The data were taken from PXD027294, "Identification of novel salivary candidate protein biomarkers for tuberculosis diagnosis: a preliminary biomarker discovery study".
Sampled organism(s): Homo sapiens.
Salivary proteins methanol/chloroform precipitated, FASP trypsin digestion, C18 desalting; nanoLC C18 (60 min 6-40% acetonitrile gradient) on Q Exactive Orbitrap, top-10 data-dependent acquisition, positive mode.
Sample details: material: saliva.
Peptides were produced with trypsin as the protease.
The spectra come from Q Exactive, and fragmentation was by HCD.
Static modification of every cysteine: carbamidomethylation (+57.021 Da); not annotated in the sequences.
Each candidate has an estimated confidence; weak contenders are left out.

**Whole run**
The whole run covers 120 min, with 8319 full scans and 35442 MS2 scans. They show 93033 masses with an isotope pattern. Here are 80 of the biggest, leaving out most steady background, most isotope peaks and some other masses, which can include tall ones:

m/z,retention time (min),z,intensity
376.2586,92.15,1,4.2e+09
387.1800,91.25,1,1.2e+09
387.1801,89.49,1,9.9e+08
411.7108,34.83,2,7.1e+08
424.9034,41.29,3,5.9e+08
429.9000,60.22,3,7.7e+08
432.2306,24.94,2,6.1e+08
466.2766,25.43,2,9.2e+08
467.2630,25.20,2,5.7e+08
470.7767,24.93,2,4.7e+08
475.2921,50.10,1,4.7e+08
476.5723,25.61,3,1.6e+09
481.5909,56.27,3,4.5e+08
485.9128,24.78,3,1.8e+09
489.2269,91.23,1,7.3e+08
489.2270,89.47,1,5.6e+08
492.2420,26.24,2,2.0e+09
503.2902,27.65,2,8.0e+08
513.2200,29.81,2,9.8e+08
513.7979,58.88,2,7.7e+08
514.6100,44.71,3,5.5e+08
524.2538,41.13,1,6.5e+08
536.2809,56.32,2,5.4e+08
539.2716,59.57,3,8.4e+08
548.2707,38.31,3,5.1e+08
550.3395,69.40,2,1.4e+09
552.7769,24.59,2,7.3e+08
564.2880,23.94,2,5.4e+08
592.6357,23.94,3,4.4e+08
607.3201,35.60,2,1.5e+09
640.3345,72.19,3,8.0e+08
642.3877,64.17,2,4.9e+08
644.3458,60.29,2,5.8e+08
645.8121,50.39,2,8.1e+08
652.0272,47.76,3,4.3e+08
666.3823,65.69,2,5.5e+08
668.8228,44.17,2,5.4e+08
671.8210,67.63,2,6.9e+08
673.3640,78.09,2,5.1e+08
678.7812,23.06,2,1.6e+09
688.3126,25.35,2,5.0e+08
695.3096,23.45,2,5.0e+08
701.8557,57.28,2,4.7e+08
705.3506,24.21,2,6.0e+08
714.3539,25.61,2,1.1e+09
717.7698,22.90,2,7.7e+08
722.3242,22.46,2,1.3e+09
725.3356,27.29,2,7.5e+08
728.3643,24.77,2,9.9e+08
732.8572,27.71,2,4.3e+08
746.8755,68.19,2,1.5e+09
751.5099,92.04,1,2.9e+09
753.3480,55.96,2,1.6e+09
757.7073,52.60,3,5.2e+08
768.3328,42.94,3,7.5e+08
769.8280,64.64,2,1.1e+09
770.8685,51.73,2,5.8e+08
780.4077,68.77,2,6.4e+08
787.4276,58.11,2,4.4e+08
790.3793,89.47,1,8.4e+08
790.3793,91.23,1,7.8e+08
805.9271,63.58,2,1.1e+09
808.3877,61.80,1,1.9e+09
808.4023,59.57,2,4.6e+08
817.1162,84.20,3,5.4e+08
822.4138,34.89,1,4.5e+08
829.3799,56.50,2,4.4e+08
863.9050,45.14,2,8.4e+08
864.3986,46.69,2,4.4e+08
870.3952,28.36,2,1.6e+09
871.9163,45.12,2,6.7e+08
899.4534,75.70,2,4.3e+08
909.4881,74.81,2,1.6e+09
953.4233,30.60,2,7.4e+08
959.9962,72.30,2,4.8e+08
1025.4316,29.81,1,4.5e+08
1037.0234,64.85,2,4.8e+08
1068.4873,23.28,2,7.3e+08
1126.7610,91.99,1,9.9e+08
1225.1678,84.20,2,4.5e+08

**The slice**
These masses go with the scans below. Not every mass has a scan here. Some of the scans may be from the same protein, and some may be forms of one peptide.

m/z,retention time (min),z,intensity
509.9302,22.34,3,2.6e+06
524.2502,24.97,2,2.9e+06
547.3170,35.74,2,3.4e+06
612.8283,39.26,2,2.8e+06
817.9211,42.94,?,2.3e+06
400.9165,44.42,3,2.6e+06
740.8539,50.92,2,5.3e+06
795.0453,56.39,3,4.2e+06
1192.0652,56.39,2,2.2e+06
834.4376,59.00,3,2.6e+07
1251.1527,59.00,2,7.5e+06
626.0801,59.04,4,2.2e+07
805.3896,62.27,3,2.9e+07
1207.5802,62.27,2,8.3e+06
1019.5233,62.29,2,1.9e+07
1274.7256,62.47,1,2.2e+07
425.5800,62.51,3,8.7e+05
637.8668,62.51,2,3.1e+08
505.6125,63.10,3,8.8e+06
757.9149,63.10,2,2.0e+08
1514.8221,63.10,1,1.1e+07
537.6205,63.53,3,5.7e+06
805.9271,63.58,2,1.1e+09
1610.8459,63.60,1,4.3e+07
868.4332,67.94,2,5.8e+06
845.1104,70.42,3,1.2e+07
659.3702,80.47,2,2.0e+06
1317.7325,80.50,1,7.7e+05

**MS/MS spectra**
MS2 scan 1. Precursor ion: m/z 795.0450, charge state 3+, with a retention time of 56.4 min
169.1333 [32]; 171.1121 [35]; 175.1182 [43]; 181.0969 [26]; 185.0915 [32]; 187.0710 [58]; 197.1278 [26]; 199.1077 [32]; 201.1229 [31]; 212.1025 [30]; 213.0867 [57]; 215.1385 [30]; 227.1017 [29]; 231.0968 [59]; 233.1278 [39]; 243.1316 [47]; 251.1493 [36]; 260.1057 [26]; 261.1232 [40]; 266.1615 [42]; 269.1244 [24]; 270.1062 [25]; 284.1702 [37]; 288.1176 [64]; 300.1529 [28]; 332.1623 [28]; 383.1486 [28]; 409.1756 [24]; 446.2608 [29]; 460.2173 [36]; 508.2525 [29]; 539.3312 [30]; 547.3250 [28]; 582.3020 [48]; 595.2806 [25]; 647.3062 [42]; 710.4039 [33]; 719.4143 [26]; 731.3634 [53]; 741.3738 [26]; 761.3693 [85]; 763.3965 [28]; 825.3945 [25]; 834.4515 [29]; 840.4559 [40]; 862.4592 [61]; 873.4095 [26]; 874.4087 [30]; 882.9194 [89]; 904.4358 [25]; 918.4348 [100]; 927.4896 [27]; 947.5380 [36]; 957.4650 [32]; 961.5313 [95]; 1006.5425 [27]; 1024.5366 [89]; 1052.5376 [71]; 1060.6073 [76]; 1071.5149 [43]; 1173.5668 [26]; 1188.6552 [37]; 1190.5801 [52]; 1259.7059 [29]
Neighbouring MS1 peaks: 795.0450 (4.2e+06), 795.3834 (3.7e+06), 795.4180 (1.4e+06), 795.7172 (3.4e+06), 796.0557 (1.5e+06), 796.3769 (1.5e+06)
Putative peptide: YPALHKPENQDIDWGALEGET
Reliability: highly likely
From: Plastin-2 (LCP1, P13796)
Fragment annotation: 231.10 y2-H2O, 233.13 a2, 261.12 b2, 288.12 y3-H2O, 300.15 internal-LEG, 332.16 b3, 582.30 b5, 647.31 b11++, 710.40 b6, 761.37 b13++, 874.41 b15-NH3++, 882.92 b15++, 918.43 b16++

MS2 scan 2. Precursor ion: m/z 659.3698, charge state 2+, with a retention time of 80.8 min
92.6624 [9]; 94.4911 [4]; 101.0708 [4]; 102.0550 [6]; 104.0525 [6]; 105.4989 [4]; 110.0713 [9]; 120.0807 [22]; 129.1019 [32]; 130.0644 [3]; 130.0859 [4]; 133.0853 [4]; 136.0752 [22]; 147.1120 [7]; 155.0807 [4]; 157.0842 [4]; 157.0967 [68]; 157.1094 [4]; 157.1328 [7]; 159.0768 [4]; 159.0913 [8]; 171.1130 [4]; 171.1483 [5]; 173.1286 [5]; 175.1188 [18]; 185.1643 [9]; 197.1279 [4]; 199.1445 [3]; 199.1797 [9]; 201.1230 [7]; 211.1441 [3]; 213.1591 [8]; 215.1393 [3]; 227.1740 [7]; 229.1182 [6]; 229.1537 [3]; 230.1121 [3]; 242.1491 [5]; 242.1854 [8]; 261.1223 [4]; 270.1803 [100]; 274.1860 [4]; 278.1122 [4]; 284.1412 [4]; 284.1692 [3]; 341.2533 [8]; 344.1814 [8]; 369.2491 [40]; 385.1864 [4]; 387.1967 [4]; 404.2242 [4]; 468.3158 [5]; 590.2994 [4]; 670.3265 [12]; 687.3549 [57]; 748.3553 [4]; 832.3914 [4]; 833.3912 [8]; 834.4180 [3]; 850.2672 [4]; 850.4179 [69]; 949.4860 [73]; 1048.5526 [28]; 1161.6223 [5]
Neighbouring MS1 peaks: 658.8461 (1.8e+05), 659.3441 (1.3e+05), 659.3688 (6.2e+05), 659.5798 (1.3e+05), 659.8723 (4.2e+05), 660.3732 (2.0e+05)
Putative peptide: (carb)-LLVVYPWTQR
Reliability: highly likely
From: Hemoglobin subunit beta (HBB, P68871) (or a close relative)
Fragment annotation: 101.07 Imm-Q, 129.10 a1, 136.08 Imm-Y, 157.10 b1, 157.11 y1-H2O, 159.09 Imm-W, 171.15 internal-VV-CO, 175.12 y1, 185.16 internal-LV-CO, 199.14 internal-VV, 213.16 internal-LV, 230.11 internal-TQ, 242.19 a2, 261.12 internal-YP, 270.18 b2, 341.25 a3, 344.18 y5++, 369.25 b3, 385.19 internal-PWT, 387.20 y3-NH3, 404.22 y3, 468.32 b4, 590.30 y4, 670.33 y5-NH3, 687.35 y5, 833.39 y6-NH3, 850.42 y6, 949.49 y7, 1048.55 y8

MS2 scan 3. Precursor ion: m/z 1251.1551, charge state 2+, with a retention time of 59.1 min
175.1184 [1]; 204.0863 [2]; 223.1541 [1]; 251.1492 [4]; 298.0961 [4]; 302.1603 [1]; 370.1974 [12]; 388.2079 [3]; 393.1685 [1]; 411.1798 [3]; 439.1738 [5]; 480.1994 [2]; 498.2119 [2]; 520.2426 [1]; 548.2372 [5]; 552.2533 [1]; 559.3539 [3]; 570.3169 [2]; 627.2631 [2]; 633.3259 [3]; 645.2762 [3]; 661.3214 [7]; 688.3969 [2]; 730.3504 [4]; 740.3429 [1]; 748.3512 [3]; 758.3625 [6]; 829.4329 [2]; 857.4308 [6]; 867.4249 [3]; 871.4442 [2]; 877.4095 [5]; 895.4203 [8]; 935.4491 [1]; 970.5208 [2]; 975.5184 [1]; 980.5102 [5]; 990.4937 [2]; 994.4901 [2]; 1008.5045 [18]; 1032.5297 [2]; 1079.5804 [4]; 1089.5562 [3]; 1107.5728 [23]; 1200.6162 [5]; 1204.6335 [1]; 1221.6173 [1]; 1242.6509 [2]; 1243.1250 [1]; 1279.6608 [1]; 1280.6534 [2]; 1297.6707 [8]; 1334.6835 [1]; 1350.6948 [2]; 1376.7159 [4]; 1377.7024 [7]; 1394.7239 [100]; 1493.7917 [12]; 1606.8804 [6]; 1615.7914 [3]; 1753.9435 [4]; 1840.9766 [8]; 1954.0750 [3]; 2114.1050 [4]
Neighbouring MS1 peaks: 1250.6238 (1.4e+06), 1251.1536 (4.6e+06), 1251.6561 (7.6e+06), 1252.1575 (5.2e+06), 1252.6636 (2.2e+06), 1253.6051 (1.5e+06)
Putative peptide: HLHCISFLVPPPAGGTEEVATIR
Reliability: almost certain
From: Alpha-2-macroglobulin-like protein 1 (A2ML1, A8K2U0)
Fragment annotation: 175.12 y1, 223.15 a2, 251.15 b2, 298.10 internal-HC, 370.20 b3-H2O, 388.21 b3, 411.18 internal-LHC, 498.21 internal-HCIS, 520.24 a4, 548.24 b4, 559.35 y5, 633.33 a5, 661.32 b5, 688.40 y6, 730.35 b6-H2O, 748.35 b6, 867.42 a7, 877.41 b7-H2O, 895.42 b7, 980.51 a8, 990.49 b8-H2O, 1008.50 b8, 1032.53 y10, 1079.58 a9, 1089.56 b9-H2O, 1107.57 b9, 1200.62 y12, 1204.63 b10, 1279.66 y13-H2O, 1280.65 y13-NH3, 1297.67 y13, 1376.72 y14-H2O, 1377.70 y14-NH3, 1394.72 y14, 1493.79 y15, 1606.88 y16, 1753.94 y17, 1840.98 y18, 1954.08 y19, 2114.11 y20

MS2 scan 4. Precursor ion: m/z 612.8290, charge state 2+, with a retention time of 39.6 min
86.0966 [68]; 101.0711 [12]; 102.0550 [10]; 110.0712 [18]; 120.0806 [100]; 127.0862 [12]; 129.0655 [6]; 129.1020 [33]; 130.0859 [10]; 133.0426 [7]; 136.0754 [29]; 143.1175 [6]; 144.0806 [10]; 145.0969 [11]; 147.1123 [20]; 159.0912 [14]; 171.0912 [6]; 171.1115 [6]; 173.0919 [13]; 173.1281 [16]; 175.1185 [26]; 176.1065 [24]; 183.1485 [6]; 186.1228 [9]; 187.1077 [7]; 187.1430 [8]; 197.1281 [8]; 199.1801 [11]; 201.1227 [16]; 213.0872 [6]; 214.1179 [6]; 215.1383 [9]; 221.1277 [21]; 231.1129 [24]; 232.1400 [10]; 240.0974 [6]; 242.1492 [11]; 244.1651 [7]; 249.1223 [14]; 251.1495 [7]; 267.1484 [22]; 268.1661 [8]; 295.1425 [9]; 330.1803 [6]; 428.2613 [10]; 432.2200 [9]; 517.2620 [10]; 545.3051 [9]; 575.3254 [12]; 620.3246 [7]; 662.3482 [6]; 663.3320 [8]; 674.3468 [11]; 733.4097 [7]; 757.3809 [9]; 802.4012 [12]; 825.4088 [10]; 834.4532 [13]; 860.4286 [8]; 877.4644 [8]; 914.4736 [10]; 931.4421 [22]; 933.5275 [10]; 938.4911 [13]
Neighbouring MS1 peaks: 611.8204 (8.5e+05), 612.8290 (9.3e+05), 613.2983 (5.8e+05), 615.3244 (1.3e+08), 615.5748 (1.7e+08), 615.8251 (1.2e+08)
Putative peptide: FTVTLETK(carb)DK
Reliability: less likely
From: Alpha-2-macroglobulin-like protein 1 (A2ML1, A8K2U0), if the peptide is right
Fragment annotation: 86.10 Imm-L/I, 102.06 Imm-E, 120.08 Imm-F, 129.10 y1-H2O, 130.09 y1-NH3, 147.11 y1, 221.13 a2, 231.11 b2-H2O, 249.12 b2, 330.18 b3-H2O, 517.26 y4-NH3, 663.33 y5, 860.43 y7-NH3, 877.46 y7

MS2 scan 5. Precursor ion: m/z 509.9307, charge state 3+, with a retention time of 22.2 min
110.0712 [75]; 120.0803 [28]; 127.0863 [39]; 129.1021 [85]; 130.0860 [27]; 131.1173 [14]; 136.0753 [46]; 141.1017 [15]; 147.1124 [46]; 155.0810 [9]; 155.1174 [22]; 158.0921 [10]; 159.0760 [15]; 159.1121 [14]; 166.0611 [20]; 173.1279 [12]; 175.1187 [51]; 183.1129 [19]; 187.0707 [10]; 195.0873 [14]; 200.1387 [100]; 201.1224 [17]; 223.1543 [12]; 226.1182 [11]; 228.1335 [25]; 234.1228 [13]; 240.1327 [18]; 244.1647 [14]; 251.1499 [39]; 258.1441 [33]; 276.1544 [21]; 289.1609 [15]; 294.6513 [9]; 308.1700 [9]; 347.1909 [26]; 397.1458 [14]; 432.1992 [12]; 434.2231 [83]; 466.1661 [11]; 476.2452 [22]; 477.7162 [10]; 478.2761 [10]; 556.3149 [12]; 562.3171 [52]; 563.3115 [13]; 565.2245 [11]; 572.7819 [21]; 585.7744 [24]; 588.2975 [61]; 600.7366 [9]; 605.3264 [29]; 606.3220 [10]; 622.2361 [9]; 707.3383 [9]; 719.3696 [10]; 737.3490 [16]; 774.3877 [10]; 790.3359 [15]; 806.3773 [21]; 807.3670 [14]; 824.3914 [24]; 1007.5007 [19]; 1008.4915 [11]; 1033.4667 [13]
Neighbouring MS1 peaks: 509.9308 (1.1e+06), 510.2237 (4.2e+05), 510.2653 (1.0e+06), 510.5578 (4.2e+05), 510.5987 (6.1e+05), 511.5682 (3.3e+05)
Putative peptide: NIIHGSDSVK(carb)SAEK
Reliability: highly likely
From: Nucleoside diphosphate kinase B (NME2, P22392) (or a close relative)
Fragment annotation: 110.07 Imm-H, 129.10 y1-H2O, 130.09 y1-NH3, 147.11 y1, 159.08 internal-SA, 195.09 internal-HG, 200.14 a2, 223.15 internal-IH-CO, 228.13 b2, 251.15 internal-IH, 258.14 y2-H2O, 276.15 y2, 294.65 y5-NH3++, 308.17 internal-IHG, 347.19 y3, 397.15 internal-HGSD, 434.22 y4, 478.28 b4, 585.77 y11-NH3++, 588.30 y5-NH3, 605.33 y5, 737.35 b7, 806.38 b8-H2O, 807.37 b8-NH3, 824.39 b8, 1033.47 y10-NH3

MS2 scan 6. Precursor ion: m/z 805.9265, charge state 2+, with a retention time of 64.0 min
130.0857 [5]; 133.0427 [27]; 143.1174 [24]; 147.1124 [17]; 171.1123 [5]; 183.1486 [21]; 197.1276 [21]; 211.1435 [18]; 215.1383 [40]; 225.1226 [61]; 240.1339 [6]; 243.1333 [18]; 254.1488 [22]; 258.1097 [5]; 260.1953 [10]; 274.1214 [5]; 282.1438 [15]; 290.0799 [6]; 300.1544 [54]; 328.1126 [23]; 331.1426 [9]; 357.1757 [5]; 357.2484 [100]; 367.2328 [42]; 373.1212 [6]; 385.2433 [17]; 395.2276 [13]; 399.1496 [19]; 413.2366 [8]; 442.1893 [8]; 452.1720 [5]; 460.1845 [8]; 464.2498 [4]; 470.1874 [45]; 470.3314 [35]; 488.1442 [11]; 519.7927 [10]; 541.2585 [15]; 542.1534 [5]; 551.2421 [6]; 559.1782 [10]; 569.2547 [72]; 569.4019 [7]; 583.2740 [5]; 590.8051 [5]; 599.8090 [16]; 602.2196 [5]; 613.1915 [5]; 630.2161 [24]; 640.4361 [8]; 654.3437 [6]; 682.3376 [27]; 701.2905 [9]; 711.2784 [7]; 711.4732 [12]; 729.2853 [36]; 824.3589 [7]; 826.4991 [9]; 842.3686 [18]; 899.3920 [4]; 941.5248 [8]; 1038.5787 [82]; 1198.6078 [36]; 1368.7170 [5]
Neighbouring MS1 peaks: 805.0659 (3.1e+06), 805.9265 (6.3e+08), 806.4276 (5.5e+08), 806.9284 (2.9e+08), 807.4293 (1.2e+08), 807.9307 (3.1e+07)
Putative peptide: ELGICPDDAAVIPIK
Reliability: almost certain
From: Prolactin-inducible protein (PIP, P12273)
Fragment annotation: 130.09 y1-NH3, 133.04 Imm-C(cam), 143.12 internal-LG-CO, 147.11 y1, 171.11 internal-LG, 183.15 internal-IP-CO, 211.14 internal-IP, 215.14 a2, 225.12 b2-H2O, 243.13 b2, 258.11 internal-DAA, 260.20 y2, 274.12 internal-IC, 282.14 b3-H2O, 300.15 b3, 328.11 internal-PDD, 331.14 internal-GIC, 357.18 internal-DAAV, 357.25 y3, 385.24 a4, 395.23 b4-H2O, 399.15 internal-PDDA, 413.24 b4, 470.19 internal-PDDAA, 470.33 y4, 488.14 internal-CPDD, 519.79 y10++, 569.25 internal-PDDAAV, 569.40 y5, 590.81 y11-H2O++, 599.81 y11++, 640.44 y6, 711.47 y7, 826.50 y8, 941.52 y9, 1038.58 y10, 1198.61 y11, 1368.72 y13

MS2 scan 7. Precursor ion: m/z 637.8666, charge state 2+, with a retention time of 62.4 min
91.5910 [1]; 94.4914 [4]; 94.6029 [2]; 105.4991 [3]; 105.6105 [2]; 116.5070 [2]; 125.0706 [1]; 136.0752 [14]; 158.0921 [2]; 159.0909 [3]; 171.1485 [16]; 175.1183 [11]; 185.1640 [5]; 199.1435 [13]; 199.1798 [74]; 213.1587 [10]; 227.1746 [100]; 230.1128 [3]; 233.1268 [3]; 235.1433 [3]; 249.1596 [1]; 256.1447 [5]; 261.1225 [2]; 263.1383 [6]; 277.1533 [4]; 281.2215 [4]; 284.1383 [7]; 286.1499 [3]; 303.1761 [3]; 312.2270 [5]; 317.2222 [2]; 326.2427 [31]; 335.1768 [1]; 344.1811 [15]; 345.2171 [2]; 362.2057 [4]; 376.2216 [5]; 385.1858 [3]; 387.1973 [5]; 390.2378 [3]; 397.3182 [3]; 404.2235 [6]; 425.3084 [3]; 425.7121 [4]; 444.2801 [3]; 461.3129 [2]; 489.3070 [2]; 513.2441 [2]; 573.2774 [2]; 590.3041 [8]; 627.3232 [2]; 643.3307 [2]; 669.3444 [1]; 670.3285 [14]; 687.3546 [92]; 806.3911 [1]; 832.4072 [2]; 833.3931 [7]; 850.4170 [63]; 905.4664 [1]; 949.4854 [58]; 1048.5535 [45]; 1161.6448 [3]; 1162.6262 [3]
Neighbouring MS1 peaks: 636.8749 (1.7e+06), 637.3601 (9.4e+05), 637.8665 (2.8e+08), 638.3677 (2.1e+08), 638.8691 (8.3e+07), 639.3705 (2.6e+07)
Relative to scan 2, this peptide measures about 43.01 Da lighter. The peaks in common include that scan's y1, y3, y4, y5, y5++, y6, y7 and y8. Shifted by that mass: that scan's b2 to 227.17, b3 to 326.24, b4 to 425.31.
Putative peptide: LLVVYPWTQR
Reliability: almost certain
From: Hemoglobin subunit beta (HBB, P68871) (or a close relative)
Fragment annotation: 136.08 Imm-Y, 158.09 y1-NH3, 159.09 Imm-W, 171.15 internal-VV-CO, 175.12 y1, 185.16 internal-LV-CO, 199.14 internal-VV, 199.18 a2, 213.16 internal-LV, 227.17 b2, 230.11 internal-TQ, 233.13 internal-YP-CO, 235.14 internal-VY-CO, 256.14 internal-PW-CO, 261.12 internal-YP, 263.14 internal-VY, 284.14 internal-PW, 286.15 y2-NH3, 303.18 y2, 312.23 internal-LVV, 326.24 b3, 335.18 y5-H2O++, 344.18 y5++, 362.21 internal-VVY, 385.19 internal-PWT, 387.20 y3-NH3, 397.32 a4, 404.22 y3, 425.31 b4, 425.71 y6++, 513.24 internal-PWTQ, 573.28 y4-NH3, 590.30 y4, 669.34 y5-H2O, 670.33 y5-NH3, 687.35 y5, 832.41 y6-H2O, 833.39 y6-NH3, 850.42 y6, 949.49 y7, 1048.55 y8, 1161.64 y9

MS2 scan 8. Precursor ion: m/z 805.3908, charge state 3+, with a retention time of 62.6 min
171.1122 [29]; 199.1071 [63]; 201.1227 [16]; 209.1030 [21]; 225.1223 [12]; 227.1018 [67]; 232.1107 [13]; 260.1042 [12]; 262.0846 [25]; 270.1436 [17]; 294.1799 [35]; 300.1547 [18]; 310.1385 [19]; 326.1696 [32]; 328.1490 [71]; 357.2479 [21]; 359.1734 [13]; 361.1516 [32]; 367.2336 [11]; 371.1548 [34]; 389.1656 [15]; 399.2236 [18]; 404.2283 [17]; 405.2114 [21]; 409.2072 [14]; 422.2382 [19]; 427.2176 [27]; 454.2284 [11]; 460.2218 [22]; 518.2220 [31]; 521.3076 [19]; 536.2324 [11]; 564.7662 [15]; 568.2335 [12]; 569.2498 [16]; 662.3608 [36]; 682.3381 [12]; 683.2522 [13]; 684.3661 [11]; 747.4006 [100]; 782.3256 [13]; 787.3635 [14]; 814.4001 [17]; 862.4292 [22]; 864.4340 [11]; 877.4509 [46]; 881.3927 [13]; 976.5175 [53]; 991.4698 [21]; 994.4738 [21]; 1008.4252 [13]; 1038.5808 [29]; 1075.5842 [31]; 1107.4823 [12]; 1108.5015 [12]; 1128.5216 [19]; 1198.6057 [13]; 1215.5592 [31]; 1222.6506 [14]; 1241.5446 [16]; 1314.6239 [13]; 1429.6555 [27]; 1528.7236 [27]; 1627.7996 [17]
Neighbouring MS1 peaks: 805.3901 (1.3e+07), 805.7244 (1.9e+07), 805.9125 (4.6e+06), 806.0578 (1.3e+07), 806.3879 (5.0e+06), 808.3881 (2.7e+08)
Putative peptide: TPEVTCVVVDVSHEDPEVQFK
Reliability: almost certain
From: Immunoglobulin heavy constant gamma 3 (IGHG3, P01860)
Fragment annotation: 171.11 a2, 199.11 b2, 201.12 internal-VT, 227.10 internal-PE, 232.11 internal-CV-CO, 260.10 internal-CV, 262.08 internal-TC, 294.18 y2, 300.15 a3, 310.14 b3-H2O, 326.17 internal-PEV, 328.15 b3, 359.17 internal-CVV, 361.15 internal-VTC, 399.22 a4, 404.23 y3-H2O, 405.21 y3-NH3, 409.21 b4-H2O, 422.24 y3, 427.22 b4, 454.23 internal-PEVQ, 460.22 internal-VTCV, 521.31 y4, 564.77 y9++, 747.40 y6, 787.36 b7, 814.40 y14++, 862.43 y7, 991.47 y8, 994.47 y17++, 1128.52 y9, 1215.56 y10, 1314.62 y11, 1429.66 y12, 1528.72 y13, 1627.80 y14

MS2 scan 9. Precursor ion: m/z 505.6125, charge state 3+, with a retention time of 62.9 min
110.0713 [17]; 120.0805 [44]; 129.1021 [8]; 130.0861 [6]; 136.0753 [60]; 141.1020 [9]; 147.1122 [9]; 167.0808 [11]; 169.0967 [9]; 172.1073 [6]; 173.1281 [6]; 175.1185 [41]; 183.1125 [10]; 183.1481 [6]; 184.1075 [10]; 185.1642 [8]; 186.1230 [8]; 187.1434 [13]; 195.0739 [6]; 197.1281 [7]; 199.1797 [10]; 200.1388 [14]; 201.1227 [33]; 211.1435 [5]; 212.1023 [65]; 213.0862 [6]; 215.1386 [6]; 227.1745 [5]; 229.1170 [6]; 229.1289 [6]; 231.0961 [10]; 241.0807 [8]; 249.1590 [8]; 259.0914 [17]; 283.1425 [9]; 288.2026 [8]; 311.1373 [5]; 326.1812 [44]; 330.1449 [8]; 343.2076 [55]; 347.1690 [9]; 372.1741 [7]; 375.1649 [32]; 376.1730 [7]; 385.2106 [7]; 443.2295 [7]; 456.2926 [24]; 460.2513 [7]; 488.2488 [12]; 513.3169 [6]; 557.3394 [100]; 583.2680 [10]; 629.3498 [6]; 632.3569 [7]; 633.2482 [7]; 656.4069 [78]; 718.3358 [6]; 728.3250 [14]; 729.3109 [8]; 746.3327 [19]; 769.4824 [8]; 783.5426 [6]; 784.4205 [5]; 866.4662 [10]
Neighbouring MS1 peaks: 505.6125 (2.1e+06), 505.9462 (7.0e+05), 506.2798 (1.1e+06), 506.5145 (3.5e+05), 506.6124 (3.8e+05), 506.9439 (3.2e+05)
Putative peptide: EELPNYLVTLPAR
Reliability: almost certain
From: Alpha-2-macroglobulin-like protein 1 (A2ML1, A8K2U0)
Fragment annotation: 136.08 Imm-Y, 141.10 internal-PA-CO, 169.10 internal-PA, 172.11 y3++, 173.13 internal-VT-CO, 175.12 y1, 183.11 internal-VT-H2O, 183.15 internal-LP-CO, 184.11 internal-PN-CO, 187.14 internal-TL-CO, 197.13 internal-TL-H2O, 201.12 internal-VT, 211.14 internal-LP, 212.10 internal-PN, 215.14 internal-TL, 229.13 y2-NH3, 231.10 a2, 241.08 b2-H2O, 259.09 b2, 326.18 y3-NH3, 343.21 y3, 372.17 b3, 375.16 internal-PNY, 456.29 y4, 488.25 internal-LPNY, 557.34 y5, 583.27 b5, 656.41 y6, 718.34 a6, 728.33 b6-H2O, 729.31 b6-NH3, 746.33 b6

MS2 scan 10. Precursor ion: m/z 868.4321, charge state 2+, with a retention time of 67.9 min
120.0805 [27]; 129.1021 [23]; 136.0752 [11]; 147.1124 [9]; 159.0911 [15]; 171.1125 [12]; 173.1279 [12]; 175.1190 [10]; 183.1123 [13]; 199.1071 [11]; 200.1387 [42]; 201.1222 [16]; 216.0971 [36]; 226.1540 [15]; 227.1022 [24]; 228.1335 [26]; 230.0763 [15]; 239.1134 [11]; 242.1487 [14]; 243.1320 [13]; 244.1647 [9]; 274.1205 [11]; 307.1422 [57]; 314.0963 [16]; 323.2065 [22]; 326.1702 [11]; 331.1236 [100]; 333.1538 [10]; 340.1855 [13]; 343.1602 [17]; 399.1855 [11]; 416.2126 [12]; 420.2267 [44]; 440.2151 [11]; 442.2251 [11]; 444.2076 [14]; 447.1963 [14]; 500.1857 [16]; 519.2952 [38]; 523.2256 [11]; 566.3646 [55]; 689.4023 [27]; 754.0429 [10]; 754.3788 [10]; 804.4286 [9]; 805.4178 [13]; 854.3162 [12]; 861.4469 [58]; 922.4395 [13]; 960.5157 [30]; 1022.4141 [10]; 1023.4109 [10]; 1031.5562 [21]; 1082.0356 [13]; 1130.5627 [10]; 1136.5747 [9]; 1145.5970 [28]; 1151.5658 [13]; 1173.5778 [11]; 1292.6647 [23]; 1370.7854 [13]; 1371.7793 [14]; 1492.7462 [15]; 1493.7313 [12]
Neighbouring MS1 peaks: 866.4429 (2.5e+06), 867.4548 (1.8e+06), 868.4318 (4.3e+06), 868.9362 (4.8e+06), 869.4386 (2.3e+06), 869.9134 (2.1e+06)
Putative peptide: TNDLFNAVGDGIVLCK
Reliability: highly likely
From: Plastin-2 (LCP1, P13796)
Fragment annotation: 120.08 Imm-F, 129.10 y1-H2O, 147.11 y1, 171.11 internal-AV, 216.10 b2, 228.13 internal-AVG, 230.08 internal-ND, 274.12 internal-LC, 307.14 y2, 314.10 b3-NH3, 331.12 b3, 333.15 internal-FNA, 343.16 internal-NDL, 416.21 a4, 420.23 y3, 444.21 b4, 519.30 y4, 689.40 y6, 804.43 y7, 861.45 y8, 960.52 y9, 1031.56 y10, 1145.60 y11, 1292.66 y12

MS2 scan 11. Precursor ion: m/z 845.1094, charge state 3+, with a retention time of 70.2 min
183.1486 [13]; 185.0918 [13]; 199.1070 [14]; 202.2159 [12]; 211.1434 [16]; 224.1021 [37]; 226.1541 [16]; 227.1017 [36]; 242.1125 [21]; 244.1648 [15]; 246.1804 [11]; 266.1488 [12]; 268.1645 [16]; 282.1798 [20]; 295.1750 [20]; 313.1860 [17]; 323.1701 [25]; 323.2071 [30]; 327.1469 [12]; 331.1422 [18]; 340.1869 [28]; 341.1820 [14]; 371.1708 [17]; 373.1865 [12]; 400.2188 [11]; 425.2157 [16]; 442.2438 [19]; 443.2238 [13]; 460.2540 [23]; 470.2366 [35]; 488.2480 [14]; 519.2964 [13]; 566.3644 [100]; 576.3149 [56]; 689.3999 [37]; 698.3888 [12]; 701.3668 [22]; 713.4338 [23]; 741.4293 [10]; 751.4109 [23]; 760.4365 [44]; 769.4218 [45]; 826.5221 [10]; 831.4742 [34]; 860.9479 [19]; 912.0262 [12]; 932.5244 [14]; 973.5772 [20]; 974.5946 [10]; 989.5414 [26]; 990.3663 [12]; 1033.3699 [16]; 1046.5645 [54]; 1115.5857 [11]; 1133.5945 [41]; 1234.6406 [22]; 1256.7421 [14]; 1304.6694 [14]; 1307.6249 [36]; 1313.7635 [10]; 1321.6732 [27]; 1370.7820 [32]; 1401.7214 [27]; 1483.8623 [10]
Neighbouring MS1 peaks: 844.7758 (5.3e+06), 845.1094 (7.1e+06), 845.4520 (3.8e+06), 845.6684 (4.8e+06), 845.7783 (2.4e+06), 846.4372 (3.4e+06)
Putative peptide: PSVFPLAPCSRSTSGGTAALGCLVK
Reliability: highly likely
From: Immunoglobulin heavy constant gamma 3 (IGHG3, P01860)
Fragment annotation: 185.09 b2, 246.18 y2, 266.15 b3-H2O, 282.18 internal-PLA, 313.19 internal-AALG, 331.14 internal-LGC, 373.19 internal-CLV, 519.30 y4, 576.31 y5, 689.40 y6, 760.44 y7, 831.47 y8, 932.52 y9, 989.54 y10, 1046.56 y11, 1115.59 y12-H2O, 1133.59 y12, 1234.64 y13, 1321.67 y14

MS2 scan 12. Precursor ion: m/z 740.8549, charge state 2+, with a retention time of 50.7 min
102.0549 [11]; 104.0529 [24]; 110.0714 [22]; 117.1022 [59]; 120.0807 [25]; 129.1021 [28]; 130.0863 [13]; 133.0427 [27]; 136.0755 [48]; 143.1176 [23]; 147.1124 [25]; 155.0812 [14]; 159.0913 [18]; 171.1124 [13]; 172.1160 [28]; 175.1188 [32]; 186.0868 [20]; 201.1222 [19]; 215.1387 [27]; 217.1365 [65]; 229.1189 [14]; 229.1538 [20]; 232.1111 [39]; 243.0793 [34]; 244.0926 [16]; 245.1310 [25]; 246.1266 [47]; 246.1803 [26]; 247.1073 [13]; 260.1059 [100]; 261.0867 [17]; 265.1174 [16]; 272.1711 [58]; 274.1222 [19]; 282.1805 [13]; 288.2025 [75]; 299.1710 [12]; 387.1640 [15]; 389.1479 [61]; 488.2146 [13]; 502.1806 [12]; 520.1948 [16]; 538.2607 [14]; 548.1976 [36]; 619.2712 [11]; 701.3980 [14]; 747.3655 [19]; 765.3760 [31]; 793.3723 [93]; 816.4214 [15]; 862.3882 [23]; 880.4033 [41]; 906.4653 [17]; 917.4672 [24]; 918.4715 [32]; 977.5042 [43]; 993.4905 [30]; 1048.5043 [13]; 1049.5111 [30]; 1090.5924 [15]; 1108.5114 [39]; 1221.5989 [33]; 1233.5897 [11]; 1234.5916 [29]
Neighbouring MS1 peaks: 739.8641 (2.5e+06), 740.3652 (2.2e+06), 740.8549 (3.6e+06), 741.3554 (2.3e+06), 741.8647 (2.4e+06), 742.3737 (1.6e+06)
Putative peptide: VCLDLSPGYS(fo)DVK
Reliability: about even
Next best: VCLDLS(fo)PGYSDVK - less likely
The fragments leave the site open.
From: Alpha-2-macroglobulin-like protein 1 (A2ML1, A8K2U0)
Fragment annotation for the first candidate: 129.10 y1-H2O, 130.09 y1-NH3, 133.04 Imm-C(cam), 136.08 Imm-Y, 147.11 y1, 229.15 y2-NH3, 232.11 a2, 246.18 y2, 260.11 b2, 389.15 internal-CLD, 488.21 b4, 548.20 internal-PGYS(fo)D, 793.37 y7, 862.39 y8-H2O, 880.40 y8, 993.49 y9, 1108.51 y10, 1221.60 y11

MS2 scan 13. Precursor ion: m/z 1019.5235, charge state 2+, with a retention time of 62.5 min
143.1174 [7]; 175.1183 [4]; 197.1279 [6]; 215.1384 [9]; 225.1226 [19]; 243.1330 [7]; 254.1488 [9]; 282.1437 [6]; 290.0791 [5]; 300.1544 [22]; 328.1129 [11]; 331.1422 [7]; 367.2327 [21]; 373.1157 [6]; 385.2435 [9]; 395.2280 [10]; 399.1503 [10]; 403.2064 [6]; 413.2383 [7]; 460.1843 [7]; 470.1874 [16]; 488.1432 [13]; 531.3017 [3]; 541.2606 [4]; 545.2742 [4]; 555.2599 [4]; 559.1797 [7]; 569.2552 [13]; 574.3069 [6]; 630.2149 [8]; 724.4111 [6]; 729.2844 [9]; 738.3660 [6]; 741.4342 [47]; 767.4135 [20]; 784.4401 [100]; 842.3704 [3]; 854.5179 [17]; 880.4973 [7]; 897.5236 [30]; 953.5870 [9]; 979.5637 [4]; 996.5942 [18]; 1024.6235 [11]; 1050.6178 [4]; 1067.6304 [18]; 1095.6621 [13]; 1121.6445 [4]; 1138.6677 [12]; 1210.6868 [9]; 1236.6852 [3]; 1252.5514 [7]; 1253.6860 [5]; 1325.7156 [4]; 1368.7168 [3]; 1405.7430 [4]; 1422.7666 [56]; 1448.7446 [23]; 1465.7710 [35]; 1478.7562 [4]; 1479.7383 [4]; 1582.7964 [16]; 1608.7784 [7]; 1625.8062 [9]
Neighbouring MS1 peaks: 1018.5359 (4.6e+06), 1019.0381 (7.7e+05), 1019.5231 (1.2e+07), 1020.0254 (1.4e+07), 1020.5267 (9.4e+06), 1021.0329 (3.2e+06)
Against scan 6, this peptide measures about 427.19 Da heavier. Shared peaks include scan 6's b2, b3 and b4. Moved by the same mass: that scan's y1 to 574.31 (y4 here), y3 to 784.44 (y6 here), y4 to 897.52 (y7 here), y5 to 996.59 (y8 here), y6 to 1067.63 (y9 here).
Putative peptide: ELGICPDDAAVIPIK(carb)NNR
Reliability: highly likely
From: Prolactin-inducible protein (PIP, P12273)
Fragment annotation: 175.12 y1, 215.14 a2, 225.12 b2-H2O, 243.13 b2, 282.14 b3-H2O, 300.15 b3, 328.11 internal-PDD, 331.14 internal-GIC, 373.12 internal-CPD, 385.24 a4, 395.23 b4-H2O, 399.15 internal-PDDA, 403.21 y3, 413.24 b4, 470.19 internal-PDDAA, 488.14 internal-CPDD, 555.26 b5-H2O, 569.26 internal-PDDAAV, 574.31 y4, 767.41 y6-NH3, 784.44 y6, 880.50 y7-NH3, 897.52 y7, 979.56 y8-NH3, 996.59 y8, 1067.63 y9, 1121.64 y10-NH3, 1138.67 y10, 1253.69 y11, 1368.72 y12, 1448.74 y13-NH3, 1465.77 y13, 1608.78 y14-NH3, 1625.81 y14

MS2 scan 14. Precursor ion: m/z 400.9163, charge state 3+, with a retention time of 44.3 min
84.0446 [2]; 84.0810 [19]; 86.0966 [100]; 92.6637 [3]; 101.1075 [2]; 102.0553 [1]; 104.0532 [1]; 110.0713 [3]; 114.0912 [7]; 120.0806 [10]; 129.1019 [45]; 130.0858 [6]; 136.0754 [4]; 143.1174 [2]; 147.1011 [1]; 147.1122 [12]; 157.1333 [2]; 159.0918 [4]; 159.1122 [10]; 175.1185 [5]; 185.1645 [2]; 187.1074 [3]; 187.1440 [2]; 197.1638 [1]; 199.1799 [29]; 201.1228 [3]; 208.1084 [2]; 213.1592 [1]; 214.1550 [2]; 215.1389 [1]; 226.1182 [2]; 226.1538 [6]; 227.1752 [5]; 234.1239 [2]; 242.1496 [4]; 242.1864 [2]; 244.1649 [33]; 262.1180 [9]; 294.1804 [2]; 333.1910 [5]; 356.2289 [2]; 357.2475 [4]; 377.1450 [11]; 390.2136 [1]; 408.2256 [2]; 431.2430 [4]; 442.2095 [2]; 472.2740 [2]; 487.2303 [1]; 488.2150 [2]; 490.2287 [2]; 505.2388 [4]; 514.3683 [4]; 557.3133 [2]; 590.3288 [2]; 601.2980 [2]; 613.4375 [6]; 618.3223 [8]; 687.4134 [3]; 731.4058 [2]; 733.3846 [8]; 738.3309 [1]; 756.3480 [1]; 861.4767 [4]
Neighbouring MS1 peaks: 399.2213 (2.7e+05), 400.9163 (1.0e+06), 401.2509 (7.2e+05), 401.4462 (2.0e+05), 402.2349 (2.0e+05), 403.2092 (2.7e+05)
Putative peptide: IIIKNFDIPK
Reliability: almost certain
From: Prolactin-inducible protein (PIP, P12273)
Fragment annotation: 84.08 Imm-K-NH3, 86.10 Imm-L/I, 101.11 Imm-K, 120.08 Imm-F, 129.10 y1-H2O, 130.09 y1-NH3, 147.11 y1, 199.18 a2, 226.15 y2-H2O, 227.18 b2, 234.12 internal-NF-CO, 242.19 internal-IK, 244.16 y2, 262.12 internal-NF, 356.23 b6-H2O++, 357.25 y3, 377.15 internal-NFD, 390.21 internal-KNF, 431.24 y7++, 472.27 y4, 490.23 internal-NFDI, 505.24 internal-KNFD, 733.38 y6, 861.48 y7

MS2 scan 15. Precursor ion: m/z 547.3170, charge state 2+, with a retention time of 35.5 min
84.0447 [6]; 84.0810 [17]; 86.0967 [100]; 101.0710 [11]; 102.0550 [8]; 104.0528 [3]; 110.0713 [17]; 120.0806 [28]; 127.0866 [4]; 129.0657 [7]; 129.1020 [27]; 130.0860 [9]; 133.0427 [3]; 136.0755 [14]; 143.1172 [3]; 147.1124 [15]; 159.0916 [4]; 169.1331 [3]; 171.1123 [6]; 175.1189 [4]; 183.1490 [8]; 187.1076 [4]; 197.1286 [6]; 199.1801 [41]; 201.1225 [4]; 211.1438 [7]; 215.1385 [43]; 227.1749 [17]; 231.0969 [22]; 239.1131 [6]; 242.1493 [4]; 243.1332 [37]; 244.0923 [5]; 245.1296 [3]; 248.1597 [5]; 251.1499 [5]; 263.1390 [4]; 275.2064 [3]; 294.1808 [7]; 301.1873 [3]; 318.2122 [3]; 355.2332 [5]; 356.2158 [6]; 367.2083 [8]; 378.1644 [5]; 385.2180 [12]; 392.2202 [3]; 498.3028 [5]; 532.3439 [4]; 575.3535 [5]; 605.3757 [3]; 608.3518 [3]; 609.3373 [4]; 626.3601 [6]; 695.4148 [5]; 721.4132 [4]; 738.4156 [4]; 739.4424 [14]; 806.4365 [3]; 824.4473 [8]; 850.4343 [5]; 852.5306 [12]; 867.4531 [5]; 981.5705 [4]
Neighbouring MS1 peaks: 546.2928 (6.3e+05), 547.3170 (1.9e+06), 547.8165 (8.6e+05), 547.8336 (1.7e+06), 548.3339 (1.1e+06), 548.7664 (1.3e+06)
Putative peptide: LLEYSGLK(carb)K
Reliability: more likely than not
From: Alpha-2-macroglobulin-like protein 1 (A2ML1, A8K2U0), if the peptide is right
Fragment annotation: 84.04 Imm-E-H2O, 84.08 Imm-K-NH3, 86.10 Imm-L/I, 102.06 Imm-E, 129.10 y1-H2O, 130.09 y1-NH3, 136.08 Imm-Y, 147.11 y1, 199.18 a2, 227.17 b2, 301.19 y2-NH3, 318.21 y2, 356.22 b3, 575.35 y5, 738.42 y6, 850.43 y7-NH3, 867.45 y7

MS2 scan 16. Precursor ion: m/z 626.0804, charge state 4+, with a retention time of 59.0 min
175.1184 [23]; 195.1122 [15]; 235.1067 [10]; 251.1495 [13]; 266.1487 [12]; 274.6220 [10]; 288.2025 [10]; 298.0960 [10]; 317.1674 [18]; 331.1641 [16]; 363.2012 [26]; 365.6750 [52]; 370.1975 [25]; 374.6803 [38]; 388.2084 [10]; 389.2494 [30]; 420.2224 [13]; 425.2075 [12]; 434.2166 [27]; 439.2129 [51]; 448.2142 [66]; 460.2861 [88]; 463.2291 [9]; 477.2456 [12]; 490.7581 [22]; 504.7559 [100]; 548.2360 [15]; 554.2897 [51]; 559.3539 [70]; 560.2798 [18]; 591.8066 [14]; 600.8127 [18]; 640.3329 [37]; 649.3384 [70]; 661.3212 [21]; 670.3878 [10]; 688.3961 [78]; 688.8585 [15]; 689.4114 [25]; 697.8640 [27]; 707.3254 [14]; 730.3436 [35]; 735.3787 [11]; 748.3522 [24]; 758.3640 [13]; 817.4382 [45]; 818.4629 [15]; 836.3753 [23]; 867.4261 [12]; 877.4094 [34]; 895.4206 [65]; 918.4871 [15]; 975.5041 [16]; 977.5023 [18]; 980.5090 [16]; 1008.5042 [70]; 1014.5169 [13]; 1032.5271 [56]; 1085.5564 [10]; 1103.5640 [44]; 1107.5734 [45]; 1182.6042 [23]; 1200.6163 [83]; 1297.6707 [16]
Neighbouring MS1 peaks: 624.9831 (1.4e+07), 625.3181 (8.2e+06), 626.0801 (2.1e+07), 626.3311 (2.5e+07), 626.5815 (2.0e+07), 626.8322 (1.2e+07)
The same neutral mass as scan 3, in a different charge state and at about the same time. The peaks in common include that scan's b8, b9, y1, y5, y6, y10, y12 and y13.
Putative peptide: HLHCISFLVPPPAGGTEEVATIR
Reliability: almost certain
From: Alpha-2-macroglobulin-like protein 1 (A2ML1, A8K2U0)
Fragment annotation: 175.12 y1, 195.11 internal-PP, 235.11 internal-SF, 251.15 b2, 266.15 internal-PPA, 274.62 b4++, 288.20 y2, 298.10 internal-HC, 331.16 b5++, 363.20 internal-PPPA, 365.68 b6-H2O++, 370.20 b3-H2O, 374.68 b6++, 388.21 b3, 389.25 y3, 420.22 internal-PPPAG, 439.21 b7-H2O++, 448.21 b7++, 460.29 y4, 477.25 internal-PPPAGG, 504.76 b8++, 548.24 b4, 554.29 b9++, 559.35 y5, 591.81 y12-H2O++, 600.81 y12++, 640.33 y13-H2O++, 649.34 y13++, 661.32 b5, 670.39 y6-H2O, 688.40 y6, 688.86 y14-H2O++, 697.86 y14++, 730.34 b6-H2O, 748.35 b6, 817.44 y7, 867.43 a7, 877.41 b7-H2O, 895.42 b7, 918.49 y8, 975.50 y9, 980.51 a8, 1008.50 b8, 1014.52 y10-H2O, 1032.53 y10, 1085.56 y11-H2O, 1103.56 y11, 1107.57 b9, 1200.62 y12, 1297.67 y13

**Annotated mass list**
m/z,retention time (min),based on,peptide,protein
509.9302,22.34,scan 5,NIIHGSDSVK(carb)SAEK,NME2 (or a close relative)
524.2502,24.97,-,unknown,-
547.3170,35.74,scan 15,LLEYSGLK(carb)K (uncertain),"A2ML1, if the peptide is right"
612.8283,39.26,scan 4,FTVTLETK(carb)DK (only a guess),"A2ML1, if the peptide is right"
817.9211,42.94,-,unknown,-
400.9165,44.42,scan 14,IIIKNFDIPK,PIP
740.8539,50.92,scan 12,VCLDLSPGYS(fo)DVK (site uncertain),A2ML1
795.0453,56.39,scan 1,YPALHKPENQDIDWGALEGET,LCP1
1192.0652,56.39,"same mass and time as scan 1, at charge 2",YPALHKPENQDIDWGALEGET,LCP1
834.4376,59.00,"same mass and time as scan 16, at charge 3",HLHCISFLVPPPAGGTEEVATIR,A2ML1
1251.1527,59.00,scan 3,HLHCISFLVPPPAGGTEEVATIR,A2ML1
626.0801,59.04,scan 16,HLHCISFLVPPPAGGTEEVATIR,A2ML1
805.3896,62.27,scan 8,TPEVTCVVVDVSHEDPEVQFK,IGHG3
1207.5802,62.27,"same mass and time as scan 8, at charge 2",TPEVTCVVVDVSHEDPEVQFK,IGHG3
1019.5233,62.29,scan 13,ELGICPDDAAVIPIK(carb)NNR,PIP
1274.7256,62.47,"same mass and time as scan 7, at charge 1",LLVVYPWTQR,HBB (or a close relative)
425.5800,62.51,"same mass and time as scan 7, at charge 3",LLVVYPWTQR,HBB (or a close relative)
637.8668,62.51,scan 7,LLVVYPWTQR,HBB (or a close relative)
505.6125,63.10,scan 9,EELPNYLVTLPAR,A2ML1
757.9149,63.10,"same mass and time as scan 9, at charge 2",EELPNYLVTLPAR,A2ML1
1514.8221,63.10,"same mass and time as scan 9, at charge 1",EELPNYLVTLPAR,A2ML1
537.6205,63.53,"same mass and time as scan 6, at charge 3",ELGICPDDAAVIPIK,PIP
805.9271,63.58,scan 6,ELGICPDDAAVIPIK,PIP
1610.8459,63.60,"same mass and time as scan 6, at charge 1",ELGICPDDAAVIPIK,PIP
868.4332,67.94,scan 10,TNDLFNAVGDGIVLCK,LCP1
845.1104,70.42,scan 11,PSVFPLAPCSRSTSGGTAALGCLVK,IGHG3
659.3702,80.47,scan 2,(carb)-LLVVYPWTQR,HBB (or a close relative)
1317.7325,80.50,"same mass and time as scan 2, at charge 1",(carb)-LLVVYPWTQR,HBB (or a close relative)

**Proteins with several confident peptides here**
- Scans 1 and 10: 2 peptides of Plastin-2 (LCP1, P13796). These scans cover residues 150-165 and 374-394 of its 627 residues.
- Scans 3, 9, 12 and 16: 3 peptides of Alpha-2-macroglobulin-like protein 1 (A2ML1, A8K2U0). These scans cover residues 18-30, 39-51 and 75-97 of its 1454 residues. Scans 4 and 15 may belong here too.
- Scans 6, 13 and 14: 3 peptides of Prolactin-inducible protein (PIP, P12273). These scans cover residues 35-44 and 119-136 of its 146 residues.
- Scans 8 and 11: 2 peptides of Immunoglobulin heavy constant gamma 3 (IGHG3, P01860). These scans cover residues 6-30 and 186-206 of its 446 residues.